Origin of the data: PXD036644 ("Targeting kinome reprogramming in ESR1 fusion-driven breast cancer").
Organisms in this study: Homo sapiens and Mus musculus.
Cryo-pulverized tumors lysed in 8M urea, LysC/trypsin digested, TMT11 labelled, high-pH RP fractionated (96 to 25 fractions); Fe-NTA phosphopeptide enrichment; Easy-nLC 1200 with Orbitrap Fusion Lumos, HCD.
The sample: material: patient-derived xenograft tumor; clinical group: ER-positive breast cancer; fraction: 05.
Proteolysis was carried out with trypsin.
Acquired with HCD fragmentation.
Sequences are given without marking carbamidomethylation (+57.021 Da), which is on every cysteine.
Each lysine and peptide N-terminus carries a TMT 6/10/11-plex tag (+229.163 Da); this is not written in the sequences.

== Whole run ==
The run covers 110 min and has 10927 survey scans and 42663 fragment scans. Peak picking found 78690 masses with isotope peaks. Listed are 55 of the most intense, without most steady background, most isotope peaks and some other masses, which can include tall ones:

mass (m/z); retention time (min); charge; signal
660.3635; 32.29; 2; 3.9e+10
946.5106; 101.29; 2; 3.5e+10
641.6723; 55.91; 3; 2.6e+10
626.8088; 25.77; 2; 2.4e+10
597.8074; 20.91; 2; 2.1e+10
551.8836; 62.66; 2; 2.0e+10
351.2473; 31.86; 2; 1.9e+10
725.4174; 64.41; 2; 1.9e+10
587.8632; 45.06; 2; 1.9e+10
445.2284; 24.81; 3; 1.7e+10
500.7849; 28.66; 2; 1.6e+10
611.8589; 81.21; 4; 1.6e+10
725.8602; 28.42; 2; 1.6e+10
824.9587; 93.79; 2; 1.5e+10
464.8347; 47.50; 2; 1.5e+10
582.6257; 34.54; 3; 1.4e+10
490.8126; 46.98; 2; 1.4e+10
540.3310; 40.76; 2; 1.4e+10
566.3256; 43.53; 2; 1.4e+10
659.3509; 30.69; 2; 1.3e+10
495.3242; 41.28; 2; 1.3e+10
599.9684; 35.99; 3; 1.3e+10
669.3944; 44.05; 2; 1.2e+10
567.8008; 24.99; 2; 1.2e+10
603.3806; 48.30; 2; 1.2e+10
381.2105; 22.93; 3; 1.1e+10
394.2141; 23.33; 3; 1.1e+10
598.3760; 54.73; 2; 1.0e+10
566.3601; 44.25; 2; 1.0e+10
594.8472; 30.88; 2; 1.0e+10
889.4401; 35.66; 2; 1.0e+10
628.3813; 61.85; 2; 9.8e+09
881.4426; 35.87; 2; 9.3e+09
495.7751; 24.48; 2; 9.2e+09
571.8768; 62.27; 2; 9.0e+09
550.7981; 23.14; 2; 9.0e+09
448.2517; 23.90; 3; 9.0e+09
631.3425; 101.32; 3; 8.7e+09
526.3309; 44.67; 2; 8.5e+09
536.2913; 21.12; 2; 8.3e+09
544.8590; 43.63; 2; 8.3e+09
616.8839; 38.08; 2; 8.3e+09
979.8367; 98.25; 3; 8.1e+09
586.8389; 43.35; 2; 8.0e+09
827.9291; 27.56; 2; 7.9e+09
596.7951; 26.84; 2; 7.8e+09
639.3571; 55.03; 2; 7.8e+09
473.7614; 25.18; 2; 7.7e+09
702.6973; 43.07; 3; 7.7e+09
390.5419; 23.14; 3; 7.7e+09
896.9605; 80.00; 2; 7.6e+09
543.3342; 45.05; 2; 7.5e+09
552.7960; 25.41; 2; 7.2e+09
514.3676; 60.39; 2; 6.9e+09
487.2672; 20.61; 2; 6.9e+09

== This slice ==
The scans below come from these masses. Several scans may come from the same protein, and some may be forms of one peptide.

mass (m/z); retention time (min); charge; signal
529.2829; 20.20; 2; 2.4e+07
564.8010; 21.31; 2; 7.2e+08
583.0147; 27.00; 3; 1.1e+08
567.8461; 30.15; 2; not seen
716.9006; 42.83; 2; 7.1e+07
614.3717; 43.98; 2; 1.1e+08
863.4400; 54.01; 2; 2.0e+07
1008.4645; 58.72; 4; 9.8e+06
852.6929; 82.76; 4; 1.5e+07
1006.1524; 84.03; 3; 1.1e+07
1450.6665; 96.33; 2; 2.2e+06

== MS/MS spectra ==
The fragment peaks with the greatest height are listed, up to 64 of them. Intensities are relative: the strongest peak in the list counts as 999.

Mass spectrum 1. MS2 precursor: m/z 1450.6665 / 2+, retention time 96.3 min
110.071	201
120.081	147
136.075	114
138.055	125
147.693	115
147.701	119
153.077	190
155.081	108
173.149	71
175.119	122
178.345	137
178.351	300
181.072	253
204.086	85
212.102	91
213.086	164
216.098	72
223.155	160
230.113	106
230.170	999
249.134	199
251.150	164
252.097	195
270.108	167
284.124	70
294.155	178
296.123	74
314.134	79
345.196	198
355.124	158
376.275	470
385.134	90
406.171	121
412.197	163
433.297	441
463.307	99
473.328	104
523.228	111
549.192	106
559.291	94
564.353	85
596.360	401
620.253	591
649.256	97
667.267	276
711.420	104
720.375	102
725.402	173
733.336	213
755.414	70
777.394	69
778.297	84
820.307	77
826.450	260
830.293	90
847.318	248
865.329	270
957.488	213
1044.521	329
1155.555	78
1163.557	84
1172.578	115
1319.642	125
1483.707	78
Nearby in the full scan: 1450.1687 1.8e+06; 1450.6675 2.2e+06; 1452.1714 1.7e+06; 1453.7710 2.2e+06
Likeliest peptide: unidentified

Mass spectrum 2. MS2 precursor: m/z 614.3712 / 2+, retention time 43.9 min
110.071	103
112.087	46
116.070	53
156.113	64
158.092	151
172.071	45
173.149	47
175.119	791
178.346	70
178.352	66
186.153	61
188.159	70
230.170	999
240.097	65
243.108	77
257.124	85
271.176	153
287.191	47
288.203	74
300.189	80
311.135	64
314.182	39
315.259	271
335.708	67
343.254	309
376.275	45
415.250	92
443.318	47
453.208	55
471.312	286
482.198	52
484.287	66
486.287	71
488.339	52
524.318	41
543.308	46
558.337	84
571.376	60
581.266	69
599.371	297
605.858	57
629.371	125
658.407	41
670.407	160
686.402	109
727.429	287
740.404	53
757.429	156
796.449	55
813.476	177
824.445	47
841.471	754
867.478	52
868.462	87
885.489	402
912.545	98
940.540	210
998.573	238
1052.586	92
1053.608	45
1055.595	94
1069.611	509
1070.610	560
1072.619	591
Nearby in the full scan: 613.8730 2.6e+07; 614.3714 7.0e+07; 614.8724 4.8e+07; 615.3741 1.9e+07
Likeliest peptide: LQQAGNVLR 99%
From: UPF0449 protein C19orf25 (C19orf25, Q9UFG5)
Annotation: 112.087 [imm(R-NH3)] | 158.092 [y1-NH3] | 172.071 [GN internal] | 175.119 [y1] | 230.170 [whole tag] | 243.108 [AGN internal] | 257.124 [QQ internal] | 271.176 [y2-NH3] | 288.203 [y2] | 315.259 [a1] | 343.254 [b1] | 443.318 [a2] | 471.312 [b2] | 484.287 [y4-NH3] | 558.337 [y5] | 571.376 [a3] | 599.371 [b3] | 605.858 [prec-NH3++] | 629.371 [y6] | 670.407 [b4] | 727.429 [b5] | 740.404 [y7-NH3] | 757.429 [y7] | 813.476 [a6] | 824.445 [b6-NH3] | 841.471 [b6] | 868.462 [y8-NH3] | 885.489 [y8] | 912.545 [a7] | 940.540 [b7]

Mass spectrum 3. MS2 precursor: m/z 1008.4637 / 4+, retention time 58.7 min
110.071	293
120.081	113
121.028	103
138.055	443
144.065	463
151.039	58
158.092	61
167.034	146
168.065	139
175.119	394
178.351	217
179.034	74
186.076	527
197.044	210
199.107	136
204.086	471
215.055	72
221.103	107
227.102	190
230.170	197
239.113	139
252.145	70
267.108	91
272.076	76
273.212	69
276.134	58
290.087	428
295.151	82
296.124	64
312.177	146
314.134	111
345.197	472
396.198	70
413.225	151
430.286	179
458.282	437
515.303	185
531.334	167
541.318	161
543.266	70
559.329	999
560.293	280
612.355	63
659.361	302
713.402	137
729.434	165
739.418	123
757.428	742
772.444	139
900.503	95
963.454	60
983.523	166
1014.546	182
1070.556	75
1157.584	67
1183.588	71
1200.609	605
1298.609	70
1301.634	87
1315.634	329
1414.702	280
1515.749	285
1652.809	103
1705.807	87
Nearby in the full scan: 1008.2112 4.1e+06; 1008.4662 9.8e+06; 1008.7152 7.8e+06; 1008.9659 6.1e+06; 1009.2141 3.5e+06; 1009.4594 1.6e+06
Likeliest peptide: not identified

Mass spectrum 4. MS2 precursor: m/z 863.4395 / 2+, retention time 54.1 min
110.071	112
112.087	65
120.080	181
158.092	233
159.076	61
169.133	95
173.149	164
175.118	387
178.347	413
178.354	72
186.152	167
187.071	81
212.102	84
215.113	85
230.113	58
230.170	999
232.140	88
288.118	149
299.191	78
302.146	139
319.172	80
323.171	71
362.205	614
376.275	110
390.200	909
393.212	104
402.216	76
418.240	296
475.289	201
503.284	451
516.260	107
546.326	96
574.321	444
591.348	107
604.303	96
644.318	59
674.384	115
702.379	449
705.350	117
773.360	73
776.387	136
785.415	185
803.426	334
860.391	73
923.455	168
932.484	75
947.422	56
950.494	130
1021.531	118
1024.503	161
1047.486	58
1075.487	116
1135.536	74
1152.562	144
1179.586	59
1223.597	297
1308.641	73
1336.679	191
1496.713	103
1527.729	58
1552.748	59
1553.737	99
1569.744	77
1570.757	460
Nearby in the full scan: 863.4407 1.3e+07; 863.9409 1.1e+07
Likeliest peptide: CLAQTFATGEVSGR 99%
From: Phenylethanolamine N-methyltransferase (PNMT, P11086)
Annotation: 112.087 [imm(R-NH3)] | 120.080 [imm(F)] | 158.092 [y1-NH3] | 159.076 [TG internal] | 175.118 [y1] | 187.071 [GE internal] | 212.102 [QT-H2O internal] | 215.113 [y2-NH3] | 230.113 [QT internal] | 230.170 [whole tag] | 232.140 [y2] | 288.118 [TGE internal] | 302.146 [y3-NH3] | 319.172 [y3] | 362.205 [a1] | 390.200 [b1] | 418.240 [y4] | 475.289 [a2] | 503.284 [b2] | 546.326 [a3] | 574.321 [b3] | 604.303 [y6] | 674.384 [a4] | 702.379 [b4] | 705.350 [y7] | 776.387 [y8] | 785.415 [b5-H2O] | 803.426 [b5] | 923.455 [y9] | 932.484 [b6-H2O] | 950.494 [b6] | 1021.531 [b7] | 1024.503 [y10] | 1135.536 [y11-NH3] | 1152.562 [y11] | 1223.597 [y12] | 1308.641 [b10] | 1336.679 [y13]

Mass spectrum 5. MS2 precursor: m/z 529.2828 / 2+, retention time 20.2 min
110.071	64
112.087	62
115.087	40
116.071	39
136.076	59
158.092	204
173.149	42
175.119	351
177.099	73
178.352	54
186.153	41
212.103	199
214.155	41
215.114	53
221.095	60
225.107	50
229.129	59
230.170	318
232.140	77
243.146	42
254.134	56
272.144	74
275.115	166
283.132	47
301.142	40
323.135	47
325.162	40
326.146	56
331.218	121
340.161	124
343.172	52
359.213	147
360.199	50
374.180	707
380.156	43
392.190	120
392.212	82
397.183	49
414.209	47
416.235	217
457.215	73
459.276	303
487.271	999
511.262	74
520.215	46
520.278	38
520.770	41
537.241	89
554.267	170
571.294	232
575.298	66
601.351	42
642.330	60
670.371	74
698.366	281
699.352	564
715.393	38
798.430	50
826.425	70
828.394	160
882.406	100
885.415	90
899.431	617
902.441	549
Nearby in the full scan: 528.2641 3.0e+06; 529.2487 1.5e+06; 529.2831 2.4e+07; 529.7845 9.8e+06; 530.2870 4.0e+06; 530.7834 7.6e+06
Likeliest peptide: EGAPNQGR 99%
From: Ribosome-binding protein 1 (RRBP1, Q9P2E9)
Annotation: 112.087 [imm(R-NH3)] | 158.092 [y1-NH3] | 175.119 [y1] | 212.103 [PN internal] | 215.114 [y2-NH3] | 230.170 [whole tag] | 232.140 [y2] | 331.218 [a1] | 340.161 [PNQ internal] | 343.172 [y3-NH3] | 359.213 [b1] | 360.199 [y3] | 397.183 [PNQG internal] | 416.235 [b2] | 457.215 [y4-NH3] | 459.276 [a3] | 487.271 [b3] | 520.278 [prec-H2O++] | 520.770 [prec-NH3++] | 554.267 [y5-NH3] | 571.294 [y5] | 642.330 [y6] | 670.371 [a5] | 698.366 [b5] | 699.352 [y7] | 798.430 [a6] | 826.425 [b6]

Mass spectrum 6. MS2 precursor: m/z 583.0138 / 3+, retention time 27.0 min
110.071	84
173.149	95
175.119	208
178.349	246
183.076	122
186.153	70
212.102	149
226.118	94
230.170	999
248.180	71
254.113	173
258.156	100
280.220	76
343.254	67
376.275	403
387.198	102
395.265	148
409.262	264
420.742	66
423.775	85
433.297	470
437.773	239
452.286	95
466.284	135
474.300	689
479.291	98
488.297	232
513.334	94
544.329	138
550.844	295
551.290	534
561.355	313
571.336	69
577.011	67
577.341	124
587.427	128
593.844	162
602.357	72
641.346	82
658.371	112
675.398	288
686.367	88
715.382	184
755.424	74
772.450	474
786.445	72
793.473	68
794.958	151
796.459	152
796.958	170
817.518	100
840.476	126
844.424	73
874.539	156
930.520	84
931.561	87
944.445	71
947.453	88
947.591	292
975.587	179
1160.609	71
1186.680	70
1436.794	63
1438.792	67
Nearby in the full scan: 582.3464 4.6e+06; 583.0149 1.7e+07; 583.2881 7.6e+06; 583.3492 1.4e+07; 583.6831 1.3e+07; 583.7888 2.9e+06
Likeliest peptide: KTEGTPNQGK 99%
From: Ribosome-binding protein 1 (RRBP1, Q9P2E9)
Annotation: 230.170 [whole tag] | 376.275 [y1] | 409.262 [b3++] | 433.297 [y2] | 437.773 [b4++] | 479.291 [b5-H2O++] | 488.297 [b5++] | 544.329 [y3-NH3] | 561.355 [y3] | 577.011 [prec-H2O+++] | 577.341 [prec-NH3+++] | 587.427 [b1] | 593.844 [b7++] | 658.371 [y4-NH3] | 675.398 [y4] | 755.424 [y5-NH3] | 772.450 [y5] | 817.518 [b3] | 874.539 [b4] | 930.520 [y7] | 947.591 [a5] | 975.587 [b5] | 1160.609 [y9] | 1186.680 [b7]

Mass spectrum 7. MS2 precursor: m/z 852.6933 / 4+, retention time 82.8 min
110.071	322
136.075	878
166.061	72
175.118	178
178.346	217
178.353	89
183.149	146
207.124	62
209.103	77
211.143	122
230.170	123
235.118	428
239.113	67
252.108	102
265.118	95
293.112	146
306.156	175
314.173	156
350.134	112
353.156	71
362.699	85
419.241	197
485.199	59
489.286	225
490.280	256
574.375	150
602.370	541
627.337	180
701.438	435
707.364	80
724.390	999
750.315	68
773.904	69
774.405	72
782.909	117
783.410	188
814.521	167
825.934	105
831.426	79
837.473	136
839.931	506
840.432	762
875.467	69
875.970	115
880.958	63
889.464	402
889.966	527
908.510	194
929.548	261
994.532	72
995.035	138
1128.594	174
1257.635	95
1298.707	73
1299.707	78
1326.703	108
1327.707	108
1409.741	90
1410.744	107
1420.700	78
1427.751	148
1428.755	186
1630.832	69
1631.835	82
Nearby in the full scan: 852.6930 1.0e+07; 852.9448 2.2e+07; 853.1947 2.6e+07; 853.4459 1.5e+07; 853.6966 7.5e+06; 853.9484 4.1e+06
Likeliest peptide: TTGIVLDSGD(-18.01)GVTHNVPIYEGYALPHAIMR 65%; or TTGIVLDS(-18.01)GDGVTHNVPIYEGYALPHAIMR 10%; or TTGIVLDSGDGVT(-18.01)HNVPIYEGYALPHAIMR 5%; or none of these 20%
Same sequence; the site is what is uncertain.
From: Actin, aortic smooth muscle (ACTA2, P62736) (or a close relative)
Annotation under the best match: 110.071 [imm(H)] | 136.075 [imm(Y)] | 175.118 [y1] | 183.149 [PI-CO internal] | 207.124 [PH-CO internal] | 209.103 [HA internal] | 211.143 [PI internal] | 230.170 [whole tag] | 235.118 [PH internal] | 239.113 [TH internal] | 252.108 [HN internal] | 265.118 [YE-CO internal] | 293.112 [YE internal] | 306.156 [y2] | 314.173 [y5++] | 350.134 [YEG internal] | 353.156 [THN internal] | 362.699 [y6++] | 419.241 [y3] | 489.286 [b3] | 490.280 [y4] | 574.375 [a4] | 602.370 [b4] | 627.337 [y5] | 701.438 [b5] | 707.364 [y6-NH3] | 724.390 [y6] | 773.904 [b14-H2O++] | 774.405 [b14-H2O++ iso1] | 782.909 [b14++] | 783.410 [b14++ iso1] | 814.521 [b6] | 837.473 [y7] | 839.931 [b15++] | 840.432 [b15++ iso1] | 880.958 [b16-NH3++] | 889.464 [b16++] | 889.966 [b16++ iso1] | 908.510 [y8] | 929.548 [b7] | 994.532 [b18++] | 995.035 [b18++ iso1] | 1128.594 [y10] | 1257.635 [y11] | 1298.707 [a12] | 1299.707 [a12 iso1] | 1326.703 [b12] | 1327.707 [b12 iso1] | 1409.741 [b13-H2O] | 1410.744 [b13-H2O iso1] | 1420.700 [y12] | 1427.751 [b13] | 1428.755 [b13 iso1] | 1630.832 [y14] | 1631.835 [y14 iso1]

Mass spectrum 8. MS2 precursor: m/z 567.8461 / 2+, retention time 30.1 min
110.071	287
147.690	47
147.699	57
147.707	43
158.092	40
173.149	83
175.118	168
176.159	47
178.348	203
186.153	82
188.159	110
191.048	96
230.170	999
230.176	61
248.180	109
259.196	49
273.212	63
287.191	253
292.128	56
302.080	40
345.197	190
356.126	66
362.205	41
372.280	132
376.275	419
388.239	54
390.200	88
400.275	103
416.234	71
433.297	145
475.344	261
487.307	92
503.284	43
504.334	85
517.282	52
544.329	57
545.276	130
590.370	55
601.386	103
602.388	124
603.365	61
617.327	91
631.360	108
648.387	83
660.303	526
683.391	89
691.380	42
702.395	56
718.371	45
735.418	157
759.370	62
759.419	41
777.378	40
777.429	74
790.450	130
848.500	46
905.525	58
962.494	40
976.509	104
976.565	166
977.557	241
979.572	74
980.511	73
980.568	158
Likeliest peptide: GISGSAGK 99%
From: Guanine nucleotide-binding protein subunit beta-like protein 1 (GNB1L, Q9BYB4)
Annotation: 230.170 [whole tag] | 259.196 [a1] | 287.191 [b1] | 372.280 [a2] | 376.275 [y1] | 400.275 [b2] | 433.297 [y2] | 487.307 [b3] | 504.334 [y3] | 544.329 [b4] | 603.365 [a5] | 631.360 [b5] | 648.387 [y5] | 702.395 [b6] | 735.418 [y6] | 759.419 [b7] | 848.500 [y7]

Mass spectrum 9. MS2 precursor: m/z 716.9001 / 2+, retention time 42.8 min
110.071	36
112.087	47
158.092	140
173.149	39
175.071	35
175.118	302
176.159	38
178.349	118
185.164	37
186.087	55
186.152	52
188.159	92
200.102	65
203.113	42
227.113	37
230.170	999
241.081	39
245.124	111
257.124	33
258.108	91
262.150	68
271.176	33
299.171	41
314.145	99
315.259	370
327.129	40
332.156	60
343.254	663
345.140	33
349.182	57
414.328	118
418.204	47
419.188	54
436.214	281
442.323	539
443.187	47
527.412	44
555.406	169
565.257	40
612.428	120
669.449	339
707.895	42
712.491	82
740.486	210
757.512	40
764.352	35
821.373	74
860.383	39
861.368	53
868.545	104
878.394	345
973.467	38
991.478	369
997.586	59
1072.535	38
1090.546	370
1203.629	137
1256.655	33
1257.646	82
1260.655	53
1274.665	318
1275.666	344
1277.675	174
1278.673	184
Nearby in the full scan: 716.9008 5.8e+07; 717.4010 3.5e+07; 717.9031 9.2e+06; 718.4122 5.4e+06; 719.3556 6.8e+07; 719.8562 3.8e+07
Likeliest peptide: LVIGGAQESSSR 99%
From: Phostensin (Ppp1r18, Q8BQ30, Mus musculus)
Annotation: 112.087 [imm(R-NH3)] | 158.092 [y1-NH3] | 175.071 [SS internal] | 175.118 [y1] | 186.087 [GGA internal] | 200.102 [AQ internal] | 230.170 [whole tag] | 245.124 [y2-NH3] | 257.124 [GAQ internal] | 258.108 [QE internal] | 262.150 [y2] | 299.171 [IGGA internal] | 314.145 [GGAQ internal] | 315.259 [a1] | 327.129 [QES-H2O internal] | 332.156 [y3-NH3] | 343.254 [b1] | 345.140 [QES internal] | 349.182 [y3] | 414.328 [a2] | 418.204 [y4-H2O] | 419.188 [y4-NH3] | 436.214 [y4] | 442.323 [b2] | 527.412 [a3] | 555.406 [b3] | 565.257 [y5] | 612.428 [b4] | 669.449 [b5] | 707.895 [prec-H2O++] | 712.491 [a6] | 740.486 [b6] | 764.352 [y7] | 821.373 [y8] | 860.383 [y9-H2O] | 861.368 [y9-NH3] | 868.545 [b7] | 878.394 [y9] | 973.467 [y10-H2O] | 991.478 [y10] | 997.586 [b8] | 1072.535 [y11-H2O] | 1090.546 [y11]

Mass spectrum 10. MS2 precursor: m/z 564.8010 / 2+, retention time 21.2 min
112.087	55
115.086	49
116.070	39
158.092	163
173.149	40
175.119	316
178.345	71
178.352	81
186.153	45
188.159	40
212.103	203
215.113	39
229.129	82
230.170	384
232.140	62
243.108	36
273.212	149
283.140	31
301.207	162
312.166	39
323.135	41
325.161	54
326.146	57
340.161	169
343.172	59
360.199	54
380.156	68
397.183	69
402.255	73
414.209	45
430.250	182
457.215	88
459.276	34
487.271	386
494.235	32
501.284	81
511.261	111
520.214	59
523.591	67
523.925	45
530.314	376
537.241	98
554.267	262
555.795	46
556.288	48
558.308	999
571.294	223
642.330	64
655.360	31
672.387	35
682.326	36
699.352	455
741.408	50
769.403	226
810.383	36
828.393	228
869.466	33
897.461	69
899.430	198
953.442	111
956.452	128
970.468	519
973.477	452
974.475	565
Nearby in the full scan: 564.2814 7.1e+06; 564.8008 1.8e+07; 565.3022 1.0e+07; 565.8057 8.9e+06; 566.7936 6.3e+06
Relative to scan 5, this peptide measures about 71.04 Da heavier. Shared peaks include that scan's y1, y2, y3, y5, y6 and y7. Moved by the same mass: scan 5's b1 to 430.250 (b2 here), b2 to 487.271 (b3 here), b3 to 558.308 (b4 here), b5 to 769.403 (b6 here), b6 to 897.461 (b7 here).
Likeliest peptide: AEGAPNQGR 99%
From: Ribosome-binding protein 1 (RRBP1, Q9P2E9)
Annotation: 112.087 [imm(R-NH3)] | 158.092 [y1-NH3] | 175.119 [y1] | 212.103 [PN internal] | 215.113 [y2-NH3] | 230.170 [whole tag] | 232.140 [y2] | 243.108 [NQ internal] | 273.212 [a1] | 283.140 [APN internal] | 301.207 [b1] | 340.161 [PNQ internal] | 343.172 [y3-NH3] | 360.199 [y3] | 397.183 [PNQG internal] | 402.255 [a2] | 430.250 [b2] | 457.215 [y4-NH3] | 459.276 [a3] | 487.271 [b3] | 530.314 [a4] | 554.267 [y5-NH3] | 555.795 [prec-H2O++] | 556.288 [prec-NH3++] | 558.308 [b4] | 571.294 [y5] | 642.330 [y6] | 655.360 [b5] | 682.326 [y7-NH3] | 699.352 [y7] | 741.408 [a6] | 769.403 [b6] | 810.383 [y8-H2O] | 828.393 [y8] | 869.466 [a7] | 897.461 [b7]

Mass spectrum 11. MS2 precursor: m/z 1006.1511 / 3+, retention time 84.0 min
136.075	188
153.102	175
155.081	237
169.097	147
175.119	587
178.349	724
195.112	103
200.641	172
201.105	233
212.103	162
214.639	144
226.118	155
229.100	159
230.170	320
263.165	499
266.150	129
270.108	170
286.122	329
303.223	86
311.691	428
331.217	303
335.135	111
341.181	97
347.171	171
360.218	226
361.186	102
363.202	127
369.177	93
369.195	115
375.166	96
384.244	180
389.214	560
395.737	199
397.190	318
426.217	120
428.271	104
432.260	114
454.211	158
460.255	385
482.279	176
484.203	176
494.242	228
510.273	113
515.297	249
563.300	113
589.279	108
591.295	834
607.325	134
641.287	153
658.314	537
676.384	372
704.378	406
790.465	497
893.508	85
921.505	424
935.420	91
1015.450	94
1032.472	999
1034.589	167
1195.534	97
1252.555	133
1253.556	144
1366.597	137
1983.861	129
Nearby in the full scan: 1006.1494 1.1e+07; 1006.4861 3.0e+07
Likeliest peptide: TPPPPAMIPMGPAYNGYPGGYPGDVDR 99%
From: Lipolysis-stimulated lipoprotein receptor (LSR, Q86X29)
Annotation: 136.075 [imm(Y)] | 175.119 [y1] | 195.112 [y3++] | 212.103 [PGG internal] | 226.118 [GPA internal] | 230.170 [whole tag] | 266.150 [PPA internal] | 270.108 [PGD internal] | 286.122 [PMG internal] | 303.223 [a1] | 331.217 [b1] | 335.135 [YNG internal] | 363.202 [PPPA internal] | 369.177 [PGDV internal] | 375.166 [GYPG internal] | 389.214 [y3] | 397.190 [PPAM internal] | 428.271 [b2] | 454.211 [PMGPA internal] | 460.255 [PPPPA internal] | 484.203 [PGDVD internal] | 494.242 [PPPAM internal] | 510.273 [PPAMI internal] | 591.295 [PPPPAM internal] | 607.325 [PPPAMI internal] | 641.287 [y6-NH3] | 658.314 [y6] | 790.465 [b6] | 893.508 [a7] | 921.505 [b7] | 935.420 [y9] | 1015.450 [y10-NH3] | 1032.472 [y10] | 1034.589 [b8] | 1195.534 [y11] | 1252.555 [y12] | 1253.556 [y12 iso1] | 1366.597 [y13]

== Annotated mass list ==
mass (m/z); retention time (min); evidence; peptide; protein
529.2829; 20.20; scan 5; EGAPNQGR; RRBP1
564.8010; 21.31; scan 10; AEGAPNQGR; RRBP1
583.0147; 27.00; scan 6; KTEGTPNQGK; RRBP1
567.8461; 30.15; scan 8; GISGSAGK; GNB1L
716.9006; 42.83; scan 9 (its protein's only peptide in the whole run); LVIGGAQESSSR; Ppp1r18 (rests on one peptide)
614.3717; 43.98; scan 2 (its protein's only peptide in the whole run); LQQAGNVLR; C19orf25 (rests on one peptide)
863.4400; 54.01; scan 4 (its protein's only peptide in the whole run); CLAQTFATGEVSGR; PNMT (rests on one peptide)
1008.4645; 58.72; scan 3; unknown; -
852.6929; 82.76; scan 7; TTGIVLDSGD(-18.01)GVTHNVPIYEGYALPHAIMR (site uncertain); ACTA2 (or a close relative)
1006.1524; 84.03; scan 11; TPPPPAMIPMGPAYNGYPGGYPGDVDR; LSR
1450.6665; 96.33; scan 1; unknown; -

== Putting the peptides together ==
- Scans 5, 6 and 10: 3 peptides of Ribosome-binding protein 1 (RRBP1, Q9P2E9). These scans cover residues 212-220 and 231-240 of its 1410 residues.